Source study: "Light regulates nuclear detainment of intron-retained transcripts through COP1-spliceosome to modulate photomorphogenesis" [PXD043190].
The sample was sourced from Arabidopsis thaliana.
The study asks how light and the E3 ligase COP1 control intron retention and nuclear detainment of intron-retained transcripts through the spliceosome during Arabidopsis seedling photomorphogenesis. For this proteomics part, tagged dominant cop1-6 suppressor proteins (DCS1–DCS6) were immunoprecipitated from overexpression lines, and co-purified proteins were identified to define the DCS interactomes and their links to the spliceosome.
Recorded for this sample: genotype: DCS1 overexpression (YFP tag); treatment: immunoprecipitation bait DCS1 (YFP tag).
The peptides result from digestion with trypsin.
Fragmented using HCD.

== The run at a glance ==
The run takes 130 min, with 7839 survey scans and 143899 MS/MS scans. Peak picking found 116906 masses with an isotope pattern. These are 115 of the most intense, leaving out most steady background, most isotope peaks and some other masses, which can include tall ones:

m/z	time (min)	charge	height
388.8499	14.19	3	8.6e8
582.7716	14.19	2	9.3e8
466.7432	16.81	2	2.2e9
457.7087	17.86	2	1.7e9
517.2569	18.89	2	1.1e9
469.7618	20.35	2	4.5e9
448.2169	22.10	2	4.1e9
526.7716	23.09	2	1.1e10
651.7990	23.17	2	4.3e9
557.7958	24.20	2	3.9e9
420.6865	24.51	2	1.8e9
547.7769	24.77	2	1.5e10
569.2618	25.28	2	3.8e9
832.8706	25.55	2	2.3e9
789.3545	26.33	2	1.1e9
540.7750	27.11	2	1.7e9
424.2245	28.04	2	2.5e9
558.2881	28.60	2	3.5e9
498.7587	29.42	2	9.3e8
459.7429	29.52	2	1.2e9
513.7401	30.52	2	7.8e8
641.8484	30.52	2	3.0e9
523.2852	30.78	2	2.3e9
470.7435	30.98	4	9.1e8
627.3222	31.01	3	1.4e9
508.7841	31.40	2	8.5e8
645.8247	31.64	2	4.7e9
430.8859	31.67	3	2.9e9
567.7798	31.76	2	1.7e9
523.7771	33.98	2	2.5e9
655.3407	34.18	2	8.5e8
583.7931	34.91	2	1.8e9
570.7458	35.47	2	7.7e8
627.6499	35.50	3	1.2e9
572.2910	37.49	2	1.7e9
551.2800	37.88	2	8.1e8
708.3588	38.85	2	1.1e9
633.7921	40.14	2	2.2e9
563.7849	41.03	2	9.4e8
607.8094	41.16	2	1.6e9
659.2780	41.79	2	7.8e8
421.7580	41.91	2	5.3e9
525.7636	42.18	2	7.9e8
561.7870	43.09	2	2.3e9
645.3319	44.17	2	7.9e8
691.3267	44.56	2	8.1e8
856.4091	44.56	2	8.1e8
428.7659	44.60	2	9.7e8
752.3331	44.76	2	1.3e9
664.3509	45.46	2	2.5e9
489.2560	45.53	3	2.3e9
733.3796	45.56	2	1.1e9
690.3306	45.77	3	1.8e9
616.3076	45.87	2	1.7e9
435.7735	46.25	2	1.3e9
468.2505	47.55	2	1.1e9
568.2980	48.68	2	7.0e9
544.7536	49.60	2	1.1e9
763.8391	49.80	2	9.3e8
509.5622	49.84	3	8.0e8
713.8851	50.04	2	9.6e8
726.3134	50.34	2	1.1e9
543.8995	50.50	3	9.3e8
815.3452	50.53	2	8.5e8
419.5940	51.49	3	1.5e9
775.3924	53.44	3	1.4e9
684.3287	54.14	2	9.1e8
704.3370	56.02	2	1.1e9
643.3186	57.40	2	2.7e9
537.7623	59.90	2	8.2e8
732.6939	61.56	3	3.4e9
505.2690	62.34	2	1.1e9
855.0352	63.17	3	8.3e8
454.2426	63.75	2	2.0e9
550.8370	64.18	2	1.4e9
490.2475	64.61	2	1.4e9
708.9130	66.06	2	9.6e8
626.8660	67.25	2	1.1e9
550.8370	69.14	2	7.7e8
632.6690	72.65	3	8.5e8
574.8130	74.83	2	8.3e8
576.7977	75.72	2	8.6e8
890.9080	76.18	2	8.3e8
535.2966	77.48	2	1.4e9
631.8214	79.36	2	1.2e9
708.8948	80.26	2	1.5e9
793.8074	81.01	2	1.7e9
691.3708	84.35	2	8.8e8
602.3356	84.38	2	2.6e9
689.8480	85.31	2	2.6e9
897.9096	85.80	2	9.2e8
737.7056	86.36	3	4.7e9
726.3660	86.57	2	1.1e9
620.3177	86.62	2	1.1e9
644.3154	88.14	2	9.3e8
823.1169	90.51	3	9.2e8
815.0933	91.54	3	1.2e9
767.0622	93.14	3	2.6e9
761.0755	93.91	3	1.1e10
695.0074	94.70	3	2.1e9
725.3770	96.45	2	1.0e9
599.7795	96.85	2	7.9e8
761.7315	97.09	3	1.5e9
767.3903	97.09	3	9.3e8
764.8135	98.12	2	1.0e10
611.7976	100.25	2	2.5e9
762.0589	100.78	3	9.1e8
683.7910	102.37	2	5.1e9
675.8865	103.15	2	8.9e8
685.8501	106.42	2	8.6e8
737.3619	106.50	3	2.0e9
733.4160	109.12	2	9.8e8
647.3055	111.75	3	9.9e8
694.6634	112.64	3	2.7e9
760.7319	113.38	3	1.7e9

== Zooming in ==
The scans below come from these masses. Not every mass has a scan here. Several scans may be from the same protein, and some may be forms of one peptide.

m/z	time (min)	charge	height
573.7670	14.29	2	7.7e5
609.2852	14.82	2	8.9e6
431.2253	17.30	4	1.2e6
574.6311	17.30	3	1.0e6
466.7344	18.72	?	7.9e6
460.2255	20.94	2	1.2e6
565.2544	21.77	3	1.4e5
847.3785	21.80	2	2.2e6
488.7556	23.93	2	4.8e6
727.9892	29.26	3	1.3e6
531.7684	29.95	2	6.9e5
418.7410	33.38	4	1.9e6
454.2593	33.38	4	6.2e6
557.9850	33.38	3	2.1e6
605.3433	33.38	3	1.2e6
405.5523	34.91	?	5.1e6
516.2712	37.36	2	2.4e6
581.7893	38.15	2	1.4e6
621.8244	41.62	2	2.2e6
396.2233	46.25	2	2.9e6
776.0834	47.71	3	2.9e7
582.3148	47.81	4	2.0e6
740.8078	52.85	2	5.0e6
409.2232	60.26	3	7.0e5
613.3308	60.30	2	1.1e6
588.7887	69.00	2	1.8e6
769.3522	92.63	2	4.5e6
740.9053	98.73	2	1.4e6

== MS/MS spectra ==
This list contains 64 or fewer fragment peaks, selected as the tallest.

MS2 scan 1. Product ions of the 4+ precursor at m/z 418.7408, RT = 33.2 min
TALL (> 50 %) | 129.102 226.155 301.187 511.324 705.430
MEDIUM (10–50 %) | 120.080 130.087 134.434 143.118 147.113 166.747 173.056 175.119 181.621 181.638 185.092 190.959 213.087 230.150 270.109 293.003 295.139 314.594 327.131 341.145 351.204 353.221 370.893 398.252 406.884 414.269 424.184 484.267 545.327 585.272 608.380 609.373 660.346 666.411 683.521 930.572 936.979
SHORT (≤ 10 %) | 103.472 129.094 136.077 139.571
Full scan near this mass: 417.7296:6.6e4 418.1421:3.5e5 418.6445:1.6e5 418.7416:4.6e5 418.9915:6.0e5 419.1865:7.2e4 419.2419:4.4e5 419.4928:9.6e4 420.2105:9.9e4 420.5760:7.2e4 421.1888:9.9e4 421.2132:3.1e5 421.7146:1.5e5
Rank 1: PDGATATKPKPPPIGPK 99%
Protein: Photosystem I reaction center subunit IV A, chloroplastic (PSAE1, Q9S831)
Annotation: 129.102 [y(1)-H2O] | 130.087 [y(1)-NH3] | 147.113 [y(1)] | 173.056 [internal-DG] | 185.092 [a(2)] | 213.087 [b(2)] | 226.155 [y(2)-H2O] | 230.150 [internal-TK] | 270.109 [b(3)] | 301.187 [y(3)] | 341.145 [b(4)] | 353.221 [y(7)++] | 414.269 [y(4)] | 424.184 [b(5)-H2O] | 484.267 [b(10)++] | 511.324 [y(5)] | 608.380 [y(6)] | 666.411 [y(13)++] | 705.430 [y(7)] | 930.572 [y(9)]

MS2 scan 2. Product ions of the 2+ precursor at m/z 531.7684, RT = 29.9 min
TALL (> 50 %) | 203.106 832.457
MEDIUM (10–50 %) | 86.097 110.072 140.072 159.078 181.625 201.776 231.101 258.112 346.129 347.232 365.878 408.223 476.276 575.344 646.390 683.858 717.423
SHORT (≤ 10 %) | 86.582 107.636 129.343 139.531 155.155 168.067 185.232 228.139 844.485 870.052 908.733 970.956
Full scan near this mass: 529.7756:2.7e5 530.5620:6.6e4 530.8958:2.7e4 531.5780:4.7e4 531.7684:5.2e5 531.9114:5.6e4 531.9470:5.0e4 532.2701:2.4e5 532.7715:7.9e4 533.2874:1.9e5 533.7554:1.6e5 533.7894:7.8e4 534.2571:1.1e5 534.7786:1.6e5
Rank 1: TEDAAVELSK 99%
Protein: Sucrose synthase 1 (SUS1, P49040)
Annotation: 86.097 [imm(L/I)] | 203.106 [a(2)] | 231.101 [b(2)] | 258.112 [internal-DAA] | 346.129 [b(3)] | 347.232 [y(3)] | 408.223 [y(8)-NH3++] | 476.276 [y(4)] | 575.344 [y(5)] | 646.390 [y(6)] | 717.423 [y(7)] | 832.457 [y(8)]

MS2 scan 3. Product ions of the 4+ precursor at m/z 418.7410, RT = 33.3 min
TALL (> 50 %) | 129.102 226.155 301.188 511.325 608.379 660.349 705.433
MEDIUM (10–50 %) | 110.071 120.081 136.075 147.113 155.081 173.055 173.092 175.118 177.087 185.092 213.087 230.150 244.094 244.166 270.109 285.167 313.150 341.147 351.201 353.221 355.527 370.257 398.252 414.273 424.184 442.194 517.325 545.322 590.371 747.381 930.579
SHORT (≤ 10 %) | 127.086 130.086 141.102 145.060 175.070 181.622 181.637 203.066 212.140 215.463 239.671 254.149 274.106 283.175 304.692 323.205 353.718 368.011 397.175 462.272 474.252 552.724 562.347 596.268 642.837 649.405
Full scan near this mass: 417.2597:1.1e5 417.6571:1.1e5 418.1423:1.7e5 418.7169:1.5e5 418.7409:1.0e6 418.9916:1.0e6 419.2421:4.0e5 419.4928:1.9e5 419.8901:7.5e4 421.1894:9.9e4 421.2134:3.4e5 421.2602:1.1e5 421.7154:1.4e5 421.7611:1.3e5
The same precursor as scan 1 and at about the same time. Shared peaks include that scan's y(1), y(3), y(4), y(5), y(6), y(7), y(7)++ and y(9).
Rank 1: PDGATATKPKPPPIGPK 99%
Protein: Photosystem I reaction center subunit IV A, chloroplastic (PSAE1, Q9S831)
Annotation: 127.086 [internal-GP-CO] | 129.102 [y(1)-H2O] | 130.086 [y(1)-NH3] | 145.060 [internal-DG-CO] | 147.113 [y(1)] | 155.081 [internal-GP] | 173.055 [internal-DG] | 173.092 [internal-AT] | 185.092 [a(2)] | 212.140 [internal-TK-H2O] | 213.087 [b(2)] | 226.155 [y(2)-H2O] | 230.150 [internal-TK] | 244.094 [internal-DGA] | 244.166 [y(2)] | 270.109 [b(3)] | 283.175 [y(3)-H2O] | 301.188 [y(3)] | 304.692 [y(6)++] | 313.150 [a(4)] | 341.147 [b(4)] | 353.221 [y(7)++] | 355.527 [b(11)+++] | 414.273 [y(4)] | 424.184 [b(5)-H2O] | 442.194 [b(5)] | 462.272 [internal-PPPIG] | 511.325 [y(5)] | 596.268 [b(7)-H2O] | 608.379 [y(6)] | 705.433 [y(7)] | 930.579 [y(9)]

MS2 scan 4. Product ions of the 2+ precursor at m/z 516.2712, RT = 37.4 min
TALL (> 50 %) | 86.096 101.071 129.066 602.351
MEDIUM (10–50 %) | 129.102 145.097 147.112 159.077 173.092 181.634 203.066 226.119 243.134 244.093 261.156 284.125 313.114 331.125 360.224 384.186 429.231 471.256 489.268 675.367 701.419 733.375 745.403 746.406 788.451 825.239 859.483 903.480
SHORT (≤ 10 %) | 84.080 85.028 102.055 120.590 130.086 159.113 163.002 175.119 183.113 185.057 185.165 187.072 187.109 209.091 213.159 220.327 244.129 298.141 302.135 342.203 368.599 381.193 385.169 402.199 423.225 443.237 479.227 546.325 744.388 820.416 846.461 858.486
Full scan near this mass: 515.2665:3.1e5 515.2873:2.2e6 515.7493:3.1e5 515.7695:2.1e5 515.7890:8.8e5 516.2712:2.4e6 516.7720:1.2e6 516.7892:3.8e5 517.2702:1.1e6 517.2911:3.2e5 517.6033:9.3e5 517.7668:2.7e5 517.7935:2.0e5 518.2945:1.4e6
Rank 1: GADSVLEVNK 99%
Protein: Early nodulin-like protein 2 (ENODL2, Q9T076)
Annotation: 84.080 [imm(K-NH3)] | 86.096 [imm(L/I)] | 101.071 [a(2)] | 102.055 [imm(E)] | 129.066 [b(2)] | 129.102 [y(1)-H2O] | 130.086 [y(1)-NH3] | 147.112 [y(1)] | 159.077 [internal-AD-CO] | 159.113 [internal-SV-CO] | 185.057 [internal-DS-H2O] | 185.165 [internal-VL-CO] | 187.072 [internal-AD] | 187.109 [internal-SV] | 203.066 [internal-DS] | 213.159 [internal-VL] | 243.134 [internal-LE] | 244.093 [b(3)] | 244.129 [y(2)-NH3] | 261.156 [y(2)] | 284.125 [internal-DSV-H2O] | 302.135 [internal-DSV] | 313.114 [b(4)-H2O] | 331.125 [b(4)] | 342.203 [internal-VLE] | 360.224 [y(3)] | 443.237 [y(8)-H2O++] | 471.256 [y(4)-H2O] | 489.268 [y(4)] | 602.351 [y(5)] | 701.419 [y(6)] | 788.451 [y(7)] | 903.480 [y(8)]

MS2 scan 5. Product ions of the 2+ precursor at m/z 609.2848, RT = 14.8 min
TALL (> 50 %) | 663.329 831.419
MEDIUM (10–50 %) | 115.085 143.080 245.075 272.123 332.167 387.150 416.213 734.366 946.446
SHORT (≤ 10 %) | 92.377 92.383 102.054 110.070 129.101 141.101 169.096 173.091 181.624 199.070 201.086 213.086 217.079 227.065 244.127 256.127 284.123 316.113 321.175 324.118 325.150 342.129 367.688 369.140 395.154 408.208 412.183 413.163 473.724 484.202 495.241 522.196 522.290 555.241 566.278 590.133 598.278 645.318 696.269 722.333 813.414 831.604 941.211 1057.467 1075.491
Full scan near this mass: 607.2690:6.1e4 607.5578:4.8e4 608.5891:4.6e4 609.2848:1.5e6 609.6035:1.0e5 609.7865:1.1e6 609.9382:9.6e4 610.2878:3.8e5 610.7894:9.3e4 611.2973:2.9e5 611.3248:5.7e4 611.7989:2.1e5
Rank 1: AAEDPAPASSSSK 99%
Protein: Photosystem I reaction center subunit IV A, chloroplastic (PSAE1, Q9S831)
Annotation: 102.054 [imm(E)] | 115.085 [a(2)] | 129.101 [y(1)-H2O] | 141.101 [internal-PA-CO] | 143.080 [b(2)] | 169.096 [internal-PA] | 173.091 [internal-AE-CO] | 201.086 [internal-AE] | 213.086 [internal-DP] | 217.079 [internal-ED-CO] | 227.065 [internal-ED-H2O] | 244.127 [a(3)] | 245.075 [internal-ED] | 256.127 [internal-PAS] | 272.123 [b(3)] | 284.123 [internal-DPA] | 316.113 [internal-AED] | 321.175 [y(3)] | 324.118 [internal-EDP-H2O] | 332.167 [y(7)++] | 342.129 [internal-EDP] | 367.688 [y(8)++] | 369.140 [b(4)-H2O] | 387.150 [b(4)] | 408.208 [y(4)] | 413.163 [internal-AEDP] | 416.213 [y(9)++] | 473.724 [y(10)++] | 484.202 [b(5)] | 495.241 [y(5)] | 555.241 [b(6)] | 566.278 [y(6)] | 645.318 [y(7)-H2O] | 663.329 [y(7)] | 734.366 [y(8)] | 813.414 [y(9)-H2O] | 831.419 [y(9)] | 946.446 [y(10)] | 1057.467 [y(11)-H2O] | 1075.491 [y(11)]

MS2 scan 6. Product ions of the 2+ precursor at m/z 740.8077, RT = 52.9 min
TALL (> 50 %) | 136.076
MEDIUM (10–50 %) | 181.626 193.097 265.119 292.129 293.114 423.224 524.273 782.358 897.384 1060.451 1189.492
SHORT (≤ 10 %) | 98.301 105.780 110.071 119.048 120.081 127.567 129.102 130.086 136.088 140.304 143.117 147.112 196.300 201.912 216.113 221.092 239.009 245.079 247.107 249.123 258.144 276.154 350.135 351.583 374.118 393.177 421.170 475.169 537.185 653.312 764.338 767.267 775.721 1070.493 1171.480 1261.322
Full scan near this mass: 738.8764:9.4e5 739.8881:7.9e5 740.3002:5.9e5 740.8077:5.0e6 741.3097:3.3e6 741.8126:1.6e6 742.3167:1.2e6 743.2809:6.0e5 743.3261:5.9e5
Rank 1: AGYEYDEETFEK 99%
Protein: hypothetical protein (At5g44730, A0A178UJ81)
Annotation: 120.081 [imm(F)] | 129.102 [y(1)-H2O] | 130.086 [y(1)-NH3] | 136.076 [imm(Y)] | 147.112 [y(1)] | 193.097 [internal-GY-CO] | 221.092 [internal-GY] | 245.079 [internal-DE] | 249.123 [internal-TF] | 258.144 [y(2)-H2O] | 265.119 [internal-YE-CO] | 276.154 [y(2)] | 292.129 [b(3)] | 293.114 [internal-YE] | 350.135 [internal-GYE] | 374.118 [internal-DEE] | 393.177 [a(4)] | 421.170 [b(4)] | 423.224 [y(3)] | 475.169 [internal-DEET] | 524.273 [y(4)] | 537.185 [internal-EYDE] | 653.312 [y(5)] | 764.338 [y(6)-H2O] | 782.358 [y(6)] | 897.384 [y(7)] | 1060.451 [y(8)] | 1171.480 [y(9)-H2O] | 1189.492 [y(9)]

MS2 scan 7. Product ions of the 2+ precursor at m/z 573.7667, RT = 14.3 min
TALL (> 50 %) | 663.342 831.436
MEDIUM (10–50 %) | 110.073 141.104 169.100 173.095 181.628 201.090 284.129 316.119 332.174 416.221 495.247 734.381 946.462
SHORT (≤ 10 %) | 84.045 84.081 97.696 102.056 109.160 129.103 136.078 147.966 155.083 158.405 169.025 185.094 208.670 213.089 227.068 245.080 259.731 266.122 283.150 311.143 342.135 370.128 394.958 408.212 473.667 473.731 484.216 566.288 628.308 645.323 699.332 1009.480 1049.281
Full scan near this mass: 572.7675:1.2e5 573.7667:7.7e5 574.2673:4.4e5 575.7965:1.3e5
Relative to scan 5, this peptide measures about 71.04 Da lighter. The peaks in common include scan 5's y(6), y(7), y(7)++, y(8), y(9), y(9)++, y(10) and y(10)++. Moved by the same mass: scan 5's b(3) to 201.090 (b(2) here), b(4) to 316.119 (b(3) here), b(6) to 484.216 (b(5) here).
Rank 1: AEDPAPASSSSK 99%
Protein: Photosystem I reaction center subunit IV A, chloroplastic (PSAE1, Q9S831)
Annotation: 84.045 [imm(E-H2O)] | 84.081 [imm(K-NH3)] | 102.056 [imm(E)] | 129.103 [y(1)-H2O] | 141.104 [internal-PA-CO] | 169.100 [internal-PA] | 173.095 [a(2)] | 185.094 [internal-DP-CO] | 201.090 [b(2)] | 213.089 [internal-DP] | 227.068 [internal-ED-H2O] | 245.080 [internal-ED] | 284.129 [internal-DPA] | 316.119 [b(3)] | 332.174 [y(7)++] | 342.135 [internal-EDP] | 408.212 [y(4)] | 416.221 [y(9)++] | 473.731 [y(10)++] | 484.216 [b(5)] | 495.247 [y(5)] | 566.288 [y(6)] | 645.323 [y(7)-H2O] | 663.342 [y(7)] | 734.381 [y(8)] | 831.436 [y(9)] | 946.462 [y(10)]

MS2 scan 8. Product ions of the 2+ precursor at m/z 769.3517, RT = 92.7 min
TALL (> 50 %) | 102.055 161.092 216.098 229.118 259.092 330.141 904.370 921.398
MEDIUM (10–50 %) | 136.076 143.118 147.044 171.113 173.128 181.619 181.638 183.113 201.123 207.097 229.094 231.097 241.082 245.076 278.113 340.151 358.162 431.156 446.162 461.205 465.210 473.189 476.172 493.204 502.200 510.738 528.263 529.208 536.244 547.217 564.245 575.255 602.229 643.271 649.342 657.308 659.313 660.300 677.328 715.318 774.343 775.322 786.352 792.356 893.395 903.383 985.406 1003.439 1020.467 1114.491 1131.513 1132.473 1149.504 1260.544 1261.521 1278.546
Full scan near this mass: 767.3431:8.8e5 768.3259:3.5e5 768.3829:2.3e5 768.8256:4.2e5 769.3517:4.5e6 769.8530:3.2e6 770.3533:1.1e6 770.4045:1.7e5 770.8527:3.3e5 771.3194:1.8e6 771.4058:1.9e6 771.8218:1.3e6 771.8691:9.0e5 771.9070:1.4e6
Rank 1: TNNYALDEVEEVAA 99%
Protein: Photosystem I reaction center subunit IV A, chloroplastic (PSAE1, Q9S831)
Annotation: 102.055 [imm(E)] | 136.076 [imm(Y)] | 143.118 [internal-VA-CO] | 161.092 [y(2)] | 171.113 [internal-VA] | 201.123 [internal-LD-CO] | 216.098 [b(2)] | 229.094 [internal-NN] | 229.118 [internal-LD] | 231.097 [internal-EE-CO] | 241.082 [internal-EE-H2O] | 245.076 [internal-DE] | 259.092 [internal-EE] | 278.113 [internal-NY] | 330.141 [b(3)] | 340.151 [internal-LDE-H2O] | 358.162 [internal-LDE] | 465.210 [a(4)] | 473.189 [internal-DEVE] | 476.172 [b(4)-NH3] | 493.204 [b(4)] | 536.244 [a(5)] | 547.217 [b(5)-NH3] | 564.245 [b(5)] | 659.313 [b(6)-H2O] | 660.300 [b(6)-NH3] | 677.328 [b(6)] | 774.343 [b(7)-H2O] | 775.322 [b(7)-NH3] | 792.356 [b(7)] | 893.395 [a(8)] | 903.383 [b(8)-H2O] | 904.370 [b(8)-NH3] | 921.398 [b(8)] | 1003.439 [b(9)-NH3] | 1020.467 [b(9)] | 1131.513 [b(10)-H2O] | 1132.473 [b(10)-NH3] | 1149.504 [b(10)] | 1260.544 [b(11)-H2O] | 1261.521 [b(11)-NH3] | 1278.546 [b(11)]

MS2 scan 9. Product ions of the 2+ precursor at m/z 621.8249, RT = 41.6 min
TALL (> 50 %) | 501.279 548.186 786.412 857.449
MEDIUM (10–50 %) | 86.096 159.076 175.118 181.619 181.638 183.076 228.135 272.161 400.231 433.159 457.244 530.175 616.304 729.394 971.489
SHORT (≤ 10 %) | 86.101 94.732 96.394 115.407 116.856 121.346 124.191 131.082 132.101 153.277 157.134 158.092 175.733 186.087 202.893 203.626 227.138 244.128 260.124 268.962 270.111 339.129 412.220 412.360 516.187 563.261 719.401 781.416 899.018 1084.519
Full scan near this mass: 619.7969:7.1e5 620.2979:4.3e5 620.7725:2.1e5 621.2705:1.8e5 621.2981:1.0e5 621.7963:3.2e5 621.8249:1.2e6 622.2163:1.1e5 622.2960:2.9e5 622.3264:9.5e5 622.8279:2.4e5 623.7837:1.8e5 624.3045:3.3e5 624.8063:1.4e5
Rank 1: SALNAGLDTPQR 99%
Protein: Ankyrin repeat family protein (At2g26210, Q8VZ34)
Annotation: 86.096 [imm(L/I)] | 131.082 [a(2)] | 158.092 [y(1)-NH3] | 159.076 [b(2)] | 175.118 [y(1)] | 186.087 [internal-NA] | 228.135 [internal-LN] | 272.161 [b(3)] | 400.231 [y(3)] | 457.244 [b(5)] | 501.279 [y(4)] | 616.304 [y(5)] | 729.394 [y(6)] | 786.412 [y(7)] | 857.449 [y(8)] | 971.489 [y(9)]

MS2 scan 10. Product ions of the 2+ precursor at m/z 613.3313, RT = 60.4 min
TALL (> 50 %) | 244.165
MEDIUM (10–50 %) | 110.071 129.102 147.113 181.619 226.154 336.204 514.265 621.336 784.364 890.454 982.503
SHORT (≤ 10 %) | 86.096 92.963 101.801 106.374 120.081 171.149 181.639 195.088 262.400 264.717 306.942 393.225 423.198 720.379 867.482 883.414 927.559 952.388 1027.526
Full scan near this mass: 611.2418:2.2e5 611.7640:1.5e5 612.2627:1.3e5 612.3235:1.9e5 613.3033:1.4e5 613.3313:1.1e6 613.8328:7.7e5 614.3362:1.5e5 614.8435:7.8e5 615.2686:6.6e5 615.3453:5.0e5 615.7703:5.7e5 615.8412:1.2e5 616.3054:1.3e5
Rank 1: VVHGIDVFDPK 99%
Protein: Sucrose synthase 1 (SUS1, P49040) (or a close relative)
Annotation: 86.096 [imm(L/I)] | 110.071 [imm(H)] | 120.081 [imm(F)] | 129.102 [y(1)-H2O] | 147.113 [y(1)] | 171.149 [a(2)] | 195.088 [internal-HG] | 226.154 [y(2)-H2O] | 244.165 [y(2)] | 336.204 [b(3)] | 393.225 [b(4)] | 423.198 [internal-HGID] | 514.265 [y(9)++] | 621.336 [b(6)] | 867.482 [b(8)] | 890.454 [y(8)] | 982.503 [b(9)] | 1027.526 [y(9)]

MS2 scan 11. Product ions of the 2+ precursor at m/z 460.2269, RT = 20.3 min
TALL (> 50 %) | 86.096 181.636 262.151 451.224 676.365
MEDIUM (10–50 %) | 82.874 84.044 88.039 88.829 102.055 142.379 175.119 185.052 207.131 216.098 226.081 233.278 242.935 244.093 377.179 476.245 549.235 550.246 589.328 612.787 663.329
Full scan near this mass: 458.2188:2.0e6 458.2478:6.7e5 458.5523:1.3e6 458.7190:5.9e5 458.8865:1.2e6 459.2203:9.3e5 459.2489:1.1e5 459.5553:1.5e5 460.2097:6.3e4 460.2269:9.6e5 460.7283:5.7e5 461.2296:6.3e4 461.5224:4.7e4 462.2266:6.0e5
Rank 1: NESIVDSR 99%
Protein: Dem-like protein (At4g33400, Q9SZB7)
Annotation: 84.044 [imm(E-H2O)] | 86.096 [imm(L/I)] | 88.039 [imm(D)] | 102.055 [imm(E)] | 175.119 [y(1)] | 216.098 [a(2)] | 226.081 [b(2)-H2O] | 244.093 [b(2)] | 262.151 [y(2)] | 377.179 [y(3)] | 451.224 [prec-H2O++] | 476.245 [y(4)] | 589.328 [y(5)] | 676.365 [y(6)]

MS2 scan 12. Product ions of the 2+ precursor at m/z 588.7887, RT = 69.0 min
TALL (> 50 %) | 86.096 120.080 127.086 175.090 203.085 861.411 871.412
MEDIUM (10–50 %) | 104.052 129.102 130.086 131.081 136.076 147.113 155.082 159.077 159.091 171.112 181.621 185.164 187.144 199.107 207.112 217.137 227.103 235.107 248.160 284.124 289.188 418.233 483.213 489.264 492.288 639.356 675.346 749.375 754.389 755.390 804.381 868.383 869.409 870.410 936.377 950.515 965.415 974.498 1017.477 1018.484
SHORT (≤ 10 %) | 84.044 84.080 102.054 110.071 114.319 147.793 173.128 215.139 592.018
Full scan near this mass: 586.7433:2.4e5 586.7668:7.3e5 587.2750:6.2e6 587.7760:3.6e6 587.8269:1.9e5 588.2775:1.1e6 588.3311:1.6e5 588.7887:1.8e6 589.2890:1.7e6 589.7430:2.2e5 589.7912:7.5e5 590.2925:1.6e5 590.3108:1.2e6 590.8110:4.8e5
Rank 1: AMLGEWAEAAK 99%
Protein: FAM10 family protein At4g22670 (At4g22670, Q93YR3)
Annotation: 84.044 [imm(E-H2O)] | 84.080 [imm(K-NH3)] | 86.096 [imm(L/I)] | 102.054 [imm(E)] | 104.052 [imm(M)] | 129.102 [y(1)-H2O] | 130.086 [y(1)-NH3] | 147.113 [y(1)] | 159.091 [imm(W)] | 175.090 [a(2)] | 203.085 [b(2)] | 289.188 [y(3)] | 418.233 [y(4)] | 489.264 [y(5)] | 675.346 [y(6)] | 804.381 [y(7)] | 861.411 [y(8)] | 974.498 [y(9)]

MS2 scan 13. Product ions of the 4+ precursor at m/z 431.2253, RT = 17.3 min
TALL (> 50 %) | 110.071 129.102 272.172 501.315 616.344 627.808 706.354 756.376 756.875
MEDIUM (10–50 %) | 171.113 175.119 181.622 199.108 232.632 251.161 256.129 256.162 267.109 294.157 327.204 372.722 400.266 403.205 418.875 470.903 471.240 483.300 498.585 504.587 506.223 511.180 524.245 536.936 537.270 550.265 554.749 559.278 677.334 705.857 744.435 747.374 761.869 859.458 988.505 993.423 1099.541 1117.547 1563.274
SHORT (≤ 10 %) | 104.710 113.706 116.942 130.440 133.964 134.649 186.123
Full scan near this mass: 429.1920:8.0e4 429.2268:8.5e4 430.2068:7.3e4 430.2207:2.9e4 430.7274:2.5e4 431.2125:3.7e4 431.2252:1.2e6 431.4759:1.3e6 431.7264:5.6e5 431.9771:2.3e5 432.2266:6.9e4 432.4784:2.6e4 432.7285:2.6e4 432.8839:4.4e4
Rank 1: IPTGVHEEDKDTKPR 99%
Protein: FAM10 family protein At4g22670 (At4g22670, Q93YR3)
Annotation: 110.071 [imm(H)] | 171.113 [internal-PT-CO] | 175.119 [y(1)] | 199.108 [internal-PT] | 251.161 [y(4)++] | 256.129 [internal-PTG] | 267.109 [internal-HE] | 272.172 [y(2)] | 294.157 [internal-GVH] | 327.204 [internal-TKP] | 372.722 [y(6)++] | 400.266 [y(3)] | 418.875 [y(10)+++] | 470.903 [y(12)+++] | 471.240 [y(12)+++ M+1] | 483.300 [y(4)-H2O] | 501.315 [y(4)] | 504.587 [y(13)+++] | 511.180 [internal-HEED] | 536.936 [y(14)+++] | 537.270 [y(14)+++ M+1] | 559.278 [y(9)++] | 616.344 [y(5)] | 627.808 [y(10)++] | 705.857 [y(12)++] | 744.435 [y(6)] | 747.374 [y(13)-H2O++] | 756.376 [y(13)++] | 756.875 [y(13)++ M+1] | 859.458 [y(7)] | 988.505 [y(8)] | 1099.541 [y(9)-H2O] | 1117.547 [y(9)]

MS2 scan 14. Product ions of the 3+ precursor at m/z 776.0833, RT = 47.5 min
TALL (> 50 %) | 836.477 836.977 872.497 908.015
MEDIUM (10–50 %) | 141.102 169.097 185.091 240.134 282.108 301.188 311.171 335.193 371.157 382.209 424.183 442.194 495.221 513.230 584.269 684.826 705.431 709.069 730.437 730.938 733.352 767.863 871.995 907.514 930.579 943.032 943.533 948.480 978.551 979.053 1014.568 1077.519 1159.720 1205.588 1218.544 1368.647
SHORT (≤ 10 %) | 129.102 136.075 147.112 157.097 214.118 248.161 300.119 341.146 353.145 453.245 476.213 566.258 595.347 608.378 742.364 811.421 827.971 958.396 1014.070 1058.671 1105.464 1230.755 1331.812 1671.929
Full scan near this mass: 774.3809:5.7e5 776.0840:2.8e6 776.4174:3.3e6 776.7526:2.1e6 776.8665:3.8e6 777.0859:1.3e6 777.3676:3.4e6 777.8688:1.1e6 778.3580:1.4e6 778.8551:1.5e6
Relative to scan 3, the neutral mass is about 654.29 Da heavier. Recurring here: that scan's y(1), y(3), y(6), y(7) and y(9).
Rank 1: DSPAAAAAPDGATATKPKPPPIGPK 99%
Protein: Photosystem I reaction center subunit IV A, chloroplastic (PSAE1, Q9S831)
Annotation: 129.102 [y(1)-H2O] | 141.102 [internal-PA-CO] | 147.112 [y(1)] | 169.097 [internal-PA] | 214.118 [internal-AAA] | 240.134 [internal-PAA] | 282.108 [b(3)-H2O] | 300.119 [b(3)] | 301.188 [y(3)] | 311.171 [internal-PAAA] | 341.146 [internal-APDG] | 353.145 [b(4)-H2O] | 371.157 [b(4)] | 382.209 [internal-PAAAA] | 424.183 [b(5)-H2O] | 442.194 [b(5)] | 453.245 [internal-PAAAAA] | 495.221 [b(6)-H2O] | 513.230 [b(6)] | 566.258 [b(7)-H2O] | 584.269 [b(7)] | 608.378 [y(6)] | 705.431 [y(7)] | 730.437 [y(15)++] | 730.938 [y(15)++ M+1] | 811.421 [b(18)++] | 827.971 [y(17)-NH3++] | 836.477 [y(17)++] | 836.977 [y(17)++ M+1] | 871.995 [y(18)++] | 872.497 [y(18)++ M+1] | 907.514 [y(19)++] | 908.015 [y(19)++ M+1] | 930.579 [y(9)] | 943.032 [y(20)++] | 943.533 [y(20)++ M+1] | 948.480 [b(21)-NH3++] | 978.551 [y(21)++] | 979.053 [y(21)++ M+1] | 1014.070 [y(22)++] | 1014.568 [y(22)++ M+1] | 1058.671 [y(10)] | 1159.720 [y(11)] | 1230.755 [y(12)] | 1331.812 [y(13)]
Further peaks fit a co-eluting peptide: SPYQEHTDFLSTK (2+, m/z 776.87): 185.091 [b(2)] | 248.161 [y(2)] | 335.193 [y(3)] | 476.213 [b(4)] | 595.347 [y(5)] | 958.396 [b(8)] | 1077.519 [y(9)] | 1105.464 [b(9)] | 1205.588 [y(10)] | 1218.544 [b(10)] | 1368.647 [y(11)]

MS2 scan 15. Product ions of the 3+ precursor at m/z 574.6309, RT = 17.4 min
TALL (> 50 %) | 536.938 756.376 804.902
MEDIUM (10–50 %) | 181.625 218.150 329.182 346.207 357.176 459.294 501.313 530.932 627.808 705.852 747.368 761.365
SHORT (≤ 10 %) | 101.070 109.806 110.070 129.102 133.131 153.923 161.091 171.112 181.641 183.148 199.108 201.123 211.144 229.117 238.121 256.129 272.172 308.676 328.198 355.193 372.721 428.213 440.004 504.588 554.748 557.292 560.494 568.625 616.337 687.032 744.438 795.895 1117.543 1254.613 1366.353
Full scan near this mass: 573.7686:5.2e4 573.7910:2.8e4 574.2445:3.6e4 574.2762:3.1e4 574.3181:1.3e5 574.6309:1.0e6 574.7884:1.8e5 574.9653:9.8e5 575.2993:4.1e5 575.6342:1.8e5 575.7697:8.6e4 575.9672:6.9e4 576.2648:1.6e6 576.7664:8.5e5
The same neutral mass as scan 13, at another charge and at about the same time. The peaks in common include that scan's y(6), y(6)++, y(9), y(10)++, y(12)++, y(13)++, y(13)+++ and y(14)+++.
Rank 1: IPTGVHEEDKDTKPR 99%
Protein: FAM10 family protein At4g22670 (At4g22670, Q93YR3)
Annotation: 110.070 [imm(H)] | 171.112 [internal-PT-CO] | 183.148 [a(2)] | 199.108 [internal-PT] | 211.144 [b(2)] | 256.129 [internal-PTG] | 272.172 [y(2)] | 308.676 [y(5)++] | 372.721 [y(6)++] | 501.313 [y(4)] | 504.588 [y(13)+++] | 536.938 [y(14)+++] | 568.625 [prec-H2O+++] | 616.337 [y(5)] | 627.808 [y(10)++] | 705.852 [y(12)++] | 744.438 [y(6)] | 747.368 [y(13)-H2O++] | 756.376 [y(13)++] | 795.895 [y(14)-H2O++] | 804.902 [y(14)++] | 1117.543 [y(9)] | 1254.613 [y(10)]

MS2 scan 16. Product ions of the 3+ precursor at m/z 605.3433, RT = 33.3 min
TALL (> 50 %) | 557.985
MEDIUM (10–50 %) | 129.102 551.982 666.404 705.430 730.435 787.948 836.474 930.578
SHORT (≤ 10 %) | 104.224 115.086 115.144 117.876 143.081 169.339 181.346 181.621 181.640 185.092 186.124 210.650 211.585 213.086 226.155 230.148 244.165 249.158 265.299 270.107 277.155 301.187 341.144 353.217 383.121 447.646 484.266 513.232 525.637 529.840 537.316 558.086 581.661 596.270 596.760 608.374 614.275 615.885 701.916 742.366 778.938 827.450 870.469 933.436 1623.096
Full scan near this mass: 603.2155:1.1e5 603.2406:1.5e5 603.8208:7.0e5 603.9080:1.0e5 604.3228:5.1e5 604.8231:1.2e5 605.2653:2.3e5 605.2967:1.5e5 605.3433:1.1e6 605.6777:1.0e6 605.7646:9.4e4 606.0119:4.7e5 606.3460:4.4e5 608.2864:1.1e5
Against scan 3, the neutral mass is about 142.07 Da heavier. The two peak together, so the shorter may have broken off the longer in the ion source. The peaks in common include scan 3's y(2), y(3), y(6), y(7), y(7)++ and y(9).
Rank 1: AAPDGATATKPKPPPIGPK 99%
Protein: Photosystem I reaction center subunit IV A, chloroplastic (PSAE1, Q9S831)
Annotation: 115.086 [a(2)] | 129.102 [y(1)-H2O] | 143.081 [b(2)] | 185.092 [internal-PD-CO] | 213.086 [internal-PD] | 226.155 [y(2)-H2O] | 230.148 [internal-TK] | 244.165 [y(2)] | 270.107 [internal-PDG] | 301.187 [y(3)] | 341.144 [internal-APDG] | 353.217 [y(7)++] | 513.232 [internal-PDGATA] | 525.637 [y(16)+++] | 529.840 [y(10)++] | 557.985 [y(17)+++] | 581.661 [y(18)+++] | 608.374 [y(6)] | 615.885 [y(12)++] | 666.404 [y(13)++] | 701.916 [y(14)++] | 705.430 [y(7)] | 730.435 [y(15)++] | 778.938 [y(16)-H2O++] | 787.948 [y(16)++] | 836.474 [y(17)++] | 930.578 [y(9)]

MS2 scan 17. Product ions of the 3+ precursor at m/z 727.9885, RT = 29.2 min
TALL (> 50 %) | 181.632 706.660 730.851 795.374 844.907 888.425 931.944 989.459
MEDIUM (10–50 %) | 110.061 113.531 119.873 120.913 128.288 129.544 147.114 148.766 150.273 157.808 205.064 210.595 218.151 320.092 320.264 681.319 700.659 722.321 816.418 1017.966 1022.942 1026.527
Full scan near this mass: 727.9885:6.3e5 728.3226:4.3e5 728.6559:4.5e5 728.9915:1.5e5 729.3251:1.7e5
Rank 1: M(+15.99)GDSSVEVTDENREAAQEAK 99%
Protein: FAM10 family protein At4g22670 (At4g22670, Q93YR3)
Annotation: 147.114 [y(1)] | 205.064 [b(2)] | 218.151 [y(2)] | 320.092 [b(3)] | 681.319 [y(12)++] | 706.660 [prec-CH4SO+++] | 722.321 [prec-NH3+++] | 730.851 [y(13)++] | 795.374 [y(14)++] | 844.907 [y(15)++] | 888.425 [y(16)++] | 931.944 [y(17)++] | 989.459 [y(18)++] | 1017.966 [y(19)++]

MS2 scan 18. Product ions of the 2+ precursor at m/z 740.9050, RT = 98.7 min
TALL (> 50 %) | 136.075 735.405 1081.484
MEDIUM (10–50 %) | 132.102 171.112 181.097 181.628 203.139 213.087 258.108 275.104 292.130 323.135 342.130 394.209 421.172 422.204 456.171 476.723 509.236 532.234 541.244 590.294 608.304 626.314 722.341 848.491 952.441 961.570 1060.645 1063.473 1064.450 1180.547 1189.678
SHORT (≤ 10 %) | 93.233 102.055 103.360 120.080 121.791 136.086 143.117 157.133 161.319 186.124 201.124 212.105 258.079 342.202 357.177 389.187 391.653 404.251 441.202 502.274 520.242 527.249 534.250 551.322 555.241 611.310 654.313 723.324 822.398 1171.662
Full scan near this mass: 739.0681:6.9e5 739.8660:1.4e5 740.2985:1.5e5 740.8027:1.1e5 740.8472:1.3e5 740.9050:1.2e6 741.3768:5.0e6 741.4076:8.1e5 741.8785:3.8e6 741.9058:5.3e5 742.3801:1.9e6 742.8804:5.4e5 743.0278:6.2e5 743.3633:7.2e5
Rank 1: YQEVILPSFGLSK 99%
Protein: hypothetical protein (At5g44730, A0A178UJ81)
Annotation: 102.055 [imm(E)] | 120.080 [imm(F)] | 136.075 [imm(Y)] | 275.104 [b(2)-NH3] | 292.130 [b(2)] | 342.202 [internal-EVI] | 357.177 [internal-QEV] | 404.251 [y(4)] | 421.172 [b(3)] | 520.242 [b(4)] | 551.322 [y(5)] | 735.405 [y(7)] | 848.491 [y(8)] | 961.570 [y(9)] | 1060.645 [y(10)] | 1171.662 [y(11)-H2O] | 1189.678 [y(11)]

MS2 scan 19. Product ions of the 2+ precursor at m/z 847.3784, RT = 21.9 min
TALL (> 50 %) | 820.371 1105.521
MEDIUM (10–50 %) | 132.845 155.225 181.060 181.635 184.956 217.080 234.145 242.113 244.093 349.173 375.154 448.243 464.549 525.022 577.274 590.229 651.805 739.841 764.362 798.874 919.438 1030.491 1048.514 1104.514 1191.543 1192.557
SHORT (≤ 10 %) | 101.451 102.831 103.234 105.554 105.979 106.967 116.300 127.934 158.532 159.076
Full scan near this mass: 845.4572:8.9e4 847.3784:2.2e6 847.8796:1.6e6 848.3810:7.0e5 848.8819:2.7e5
Rank 1: ASTDQSGQVGGEEVDSK 99%
Protein: PGR5-like protein 1B, chloroplastic (PGRL1B, Q8GYC7)
Annotation: 159.076 [b(2)] | 217.080 [internal-TD] | 234.145 [y(2)] | 242.113 [b(3)-H2O] | 244.093 [internal-DQ] | 349.173 [y(3)] | 375.154 [b(4)] | 448.243 [y(4)] | 577.274 [y(5)] | 651.805 [y(13)-NH3++] | 820.371 [y(8)] | 919.438 [y(9)] | 1104.514 [y(11)] | 1191.543 [y(12)]

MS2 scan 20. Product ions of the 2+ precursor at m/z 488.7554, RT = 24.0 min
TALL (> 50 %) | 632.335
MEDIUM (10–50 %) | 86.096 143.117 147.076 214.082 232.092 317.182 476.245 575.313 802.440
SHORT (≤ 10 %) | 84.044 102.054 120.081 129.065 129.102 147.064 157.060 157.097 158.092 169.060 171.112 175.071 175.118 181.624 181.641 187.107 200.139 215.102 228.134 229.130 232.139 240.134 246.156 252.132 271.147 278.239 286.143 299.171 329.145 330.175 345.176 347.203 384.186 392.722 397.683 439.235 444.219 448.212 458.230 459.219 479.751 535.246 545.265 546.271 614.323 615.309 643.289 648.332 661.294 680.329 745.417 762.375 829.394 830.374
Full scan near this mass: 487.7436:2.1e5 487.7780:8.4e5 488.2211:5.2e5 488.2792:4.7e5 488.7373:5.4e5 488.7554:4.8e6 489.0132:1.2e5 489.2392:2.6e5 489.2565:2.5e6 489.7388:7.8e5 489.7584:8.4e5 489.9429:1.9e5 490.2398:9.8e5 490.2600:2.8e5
Rank 1: SSGIGVETAR 99%
Protein: Short-chain dehydrogenase TIC 32, chloroplastic (TIC32, A2RVM0)
Annotation: 84.044 [imm(E-H2O)] | 86.096 [imm(L/I)] | 102.054 [imm(E)] | 129.102 [internal-GV-CO] | 143.117 [internal-GI-CO] | 147.076 [a(2)] | 157.060 [b(2)-H2O] | 157.097 [internal-GV] | 158.092 [y(1)-NH3] | 171.112 [internal-GI] | 175.071 [b(2)] | 175.118 [y(1)] | 214.082 [b(3)-H2O] | 228.134 [internal-GIG] | 229.130 [y(2)-NH3] | 232.092 [b(3)] | 246.156 [y(2)] | 317.182 [a(4)] | 330.175 [y(3)-NH3] | 345.176 [b(4)] | 347.203 [y(3)] | 384.186 [b(5)-H2O] | 392.722 [y(8)-H2O++] | 459.219 [y(4)-NH3] | 476.245 [y(4)] | 479.751 [prec-H2O++] | 575.313 [y(5)] | 614.323 [y(6)-H2O] | 615.309 [y(6)-NH3] | 632.335 [y(6)] | 745.417 [y(7)] | 802.440 [y(8)]

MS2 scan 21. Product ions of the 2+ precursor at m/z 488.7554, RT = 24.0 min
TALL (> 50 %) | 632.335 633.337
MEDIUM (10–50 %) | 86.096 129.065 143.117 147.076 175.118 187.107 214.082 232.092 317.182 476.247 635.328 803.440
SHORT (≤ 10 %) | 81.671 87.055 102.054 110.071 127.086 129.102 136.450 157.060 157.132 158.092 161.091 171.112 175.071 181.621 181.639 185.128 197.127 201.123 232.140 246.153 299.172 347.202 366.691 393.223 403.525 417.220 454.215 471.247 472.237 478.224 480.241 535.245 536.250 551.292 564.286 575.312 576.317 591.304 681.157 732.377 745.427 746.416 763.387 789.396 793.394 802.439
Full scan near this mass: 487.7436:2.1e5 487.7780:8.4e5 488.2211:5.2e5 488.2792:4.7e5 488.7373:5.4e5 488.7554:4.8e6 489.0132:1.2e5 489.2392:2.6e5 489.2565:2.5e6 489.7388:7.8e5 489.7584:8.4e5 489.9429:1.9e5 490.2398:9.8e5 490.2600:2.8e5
The same precursor as scan 20 and at about the same time. Shared peaks include scan 20's b(3), y(1), y(2), y(3), y(4), y(5), y(6) and y(8).
Rank 1: SSGIGVETAR 99%
Protein: Short-chain dehydrogenase TIC 32, chloroplastic (TIC32, A2RVM0)
Annotation: 86.096 [imm(L/I)] | 102.054 [imm(E)] | 147.076 [a(2)] | 157.060 [b(2)-H2O] | 158.092 [y(1)-NH3] | 175.071 [b(2)] | 175.118 [y(1)] | 214.082 [b(3)-H2O] | 232.092 [b(3)] | 246.153 [y(2)] | 347.202 [y(3)] | 476.247 [y(4)] | 480.241 [prec-NH3++] | 575.312 [y(5)] | 632.335 [y(6)] | 802.439 [y(8)]

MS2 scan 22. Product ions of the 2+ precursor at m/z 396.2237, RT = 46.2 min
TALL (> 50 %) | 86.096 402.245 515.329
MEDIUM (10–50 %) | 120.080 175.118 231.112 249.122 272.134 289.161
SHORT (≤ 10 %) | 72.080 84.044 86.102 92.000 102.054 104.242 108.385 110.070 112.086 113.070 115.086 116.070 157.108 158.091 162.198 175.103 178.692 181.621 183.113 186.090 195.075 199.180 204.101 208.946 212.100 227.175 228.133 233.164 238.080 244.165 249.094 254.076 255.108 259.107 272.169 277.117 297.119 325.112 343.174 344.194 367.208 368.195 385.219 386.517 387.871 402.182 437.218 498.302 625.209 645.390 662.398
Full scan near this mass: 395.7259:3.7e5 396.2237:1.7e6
Rank 1: EFIGLGR 60%; or something unlisted 40%
Protein: At2g23280 (MYB70, O22179), if the peptide is right
Annotation: 84.044 [imm(E-H2O)] | 86.096 [imm(L/I)] | 102.054 [a(1)] | 112.086 [imm(R-NH3)] | 120.080 [imm(F)] | 157.108 [y(1)-H2O] | 158.091 [y(1)-NH3] | 175.118 [y(1)] | 228.133 [internal-GLG] | 249.122 [a(2)] | 259.107 [b(2)-H2O] | 277.117 [b(2)] | 385.219 [y(4)-NH3] | 402.245 [y(4)] | 498.302 [y(5)-NH3] | 515.329 [y(5)] | 662.398 [y(6)]

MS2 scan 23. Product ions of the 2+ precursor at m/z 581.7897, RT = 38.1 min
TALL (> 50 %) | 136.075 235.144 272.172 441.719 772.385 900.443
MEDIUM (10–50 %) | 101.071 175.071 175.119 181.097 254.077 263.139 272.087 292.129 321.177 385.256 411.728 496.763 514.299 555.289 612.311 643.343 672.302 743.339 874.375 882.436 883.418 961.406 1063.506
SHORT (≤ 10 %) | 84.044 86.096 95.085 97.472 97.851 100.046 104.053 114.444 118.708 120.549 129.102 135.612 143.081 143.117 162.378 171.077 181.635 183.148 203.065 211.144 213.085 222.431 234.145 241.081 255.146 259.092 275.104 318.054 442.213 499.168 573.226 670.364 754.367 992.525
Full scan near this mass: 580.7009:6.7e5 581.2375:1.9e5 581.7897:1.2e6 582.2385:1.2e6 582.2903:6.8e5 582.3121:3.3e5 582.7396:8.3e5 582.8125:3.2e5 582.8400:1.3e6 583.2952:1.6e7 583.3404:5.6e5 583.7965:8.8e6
Rank 1: VYQEEEIPR 99%
Protein: 2-carboxy-1,4-naphthoquinone phytyltransferase, chloroplastic (ABC4, Q0WUA3)
Annotation: 84.044 [imm(E-H2O)] | 86.096 [imm(L/I)] | 101.071 [imm(Q)] | 136.075 [imm(Y)] | 175.119 [y(1)] | 183.148 [internal-IP-CO] | 211.144 [internal-IP] | 235.144 [a(2)] | 241.081 [internal-EE-H2O] | 255.146 [y(2)-NH3] | 259.092 [internal-EE] | 263.139 [b(2)] | 272.172 [y(2)] | 292.129 [internal-YQ] | 385.256 [y(3)] | 441.719 [y(7)-H2O++] | 442.213 [y(7)-NH3++] | 514.299 [y(4)] | 643.343 [y(5)] | 754.367 [y(6)-H2O] | 772.385 [y(6)] | 882.436 [y(7)-H2O] | 883.418 [y(7)-NH3] | 900.443 [y(7)] | 1063.506 [y(8)]

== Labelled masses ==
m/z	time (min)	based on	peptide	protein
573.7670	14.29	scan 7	AEDPAPASSSSK	PSAE1
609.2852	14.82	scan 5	AAEDPAPASSSSK	PSAE1
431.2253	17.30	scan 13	IPTGVHEEDKDTKPR	At4g22670
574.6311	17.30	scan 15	IPTGVHEEDKDTKPR	At4g22670
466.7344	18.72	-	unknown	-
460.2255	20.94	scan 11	NESIVDSR	Dem-like protein (Q9SZB7)
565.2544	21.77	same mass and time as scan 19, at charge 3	ASTDQSGQVGGEEVDSK	PGRL1B
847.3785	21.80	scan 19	ASTDQSGQVGGEEVDSK	PGRL1B
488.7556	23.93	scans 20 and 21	SSGIGVETAR	TIC32
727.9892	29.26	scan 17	M(+15.99)GDSSVEVTDENREAAQEAK	At4g22670
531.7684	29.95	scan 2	TEDAAVELSK	SUS1
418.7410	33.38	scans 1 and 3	PDGATATKPKPPPIGPK	PSAE1
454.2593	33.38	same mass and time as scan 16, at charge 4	AAPDGATATKPKPPPIGPK	PSAE1
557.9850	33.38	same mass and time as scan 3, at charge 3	PDGATATKPKPPPIGPK	PSAE1
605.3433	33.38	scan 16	AAPDGATATKPKPPPIGPK	PSAE1
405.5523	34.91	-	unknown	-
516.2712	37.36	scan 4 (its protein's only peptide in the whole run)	GADSVLEVNK	ENODL2 (rests on one peptide)
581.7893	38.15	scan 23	VYQEEEIPR	ABC4
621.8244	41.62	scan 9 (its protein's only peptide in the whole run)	SALNAGLDTPQR	Ankyrin repeat family protein (Q8VZ34) (rests on one peptide)
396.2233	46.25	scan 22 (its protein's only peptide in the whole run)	EFIGLGR (uncertain)	MYB70, if the peptide is right (rests on one peptide)
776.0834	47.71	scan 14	DSPAAAAAPDGATATKPKPPPIGPK	PSAE1
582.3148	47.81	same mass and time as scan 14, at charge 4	DSPAAAAAPDGATATKPKPPPIGPK	PSAE1
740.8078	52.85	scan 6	AGYEYDEETFEK	hypothetical protein (A0A178UJ81)
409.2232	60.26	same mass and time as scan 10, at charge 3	VVHGIDVFDPK	SUS1 (or a close relative)
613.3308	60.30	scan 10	VVHGIDVFDPK	SUS1 (or a close relative)
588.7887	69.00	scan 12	AMLGEWAEAAK	At4g22670
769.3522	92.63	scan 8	TNNYALDEVEEVAA	PSAE1
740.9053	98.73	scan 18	YQEVILPSFGLSK	hypothetical protein (A0A178UJ81)

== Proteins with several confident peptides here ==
- Scans 1, 3, 5, 7, 8, 14 and 16: 6 peptides of Photosystem I reaction center subunit IV A, chloroplastic (PSAE1, Q9S831). These scans cover residues 45-82 and 130-143 of its 143 residues.
- Scans 2 and 10: 2 peptides of Sucrose synthase 1 (SUS1, P49040). These scans cover residues 393-402 and 510-520 of its 808 residues. 1 of the peptides could also come from a close relative.
- Scans 6 and 18: 2 peptides of hypothetical protein (At5g44730, A0A178UJ81). These scans cover residues 89-100 and 145-157 of its 255 residues.
- Scans 12, 13, 15 and 17: 3 peptides of FAM10 family protein At4g22670 (At4g22670, Q93YR3). These scans cover residues 42-56, 108-127 and 202-212 of its 441 residues.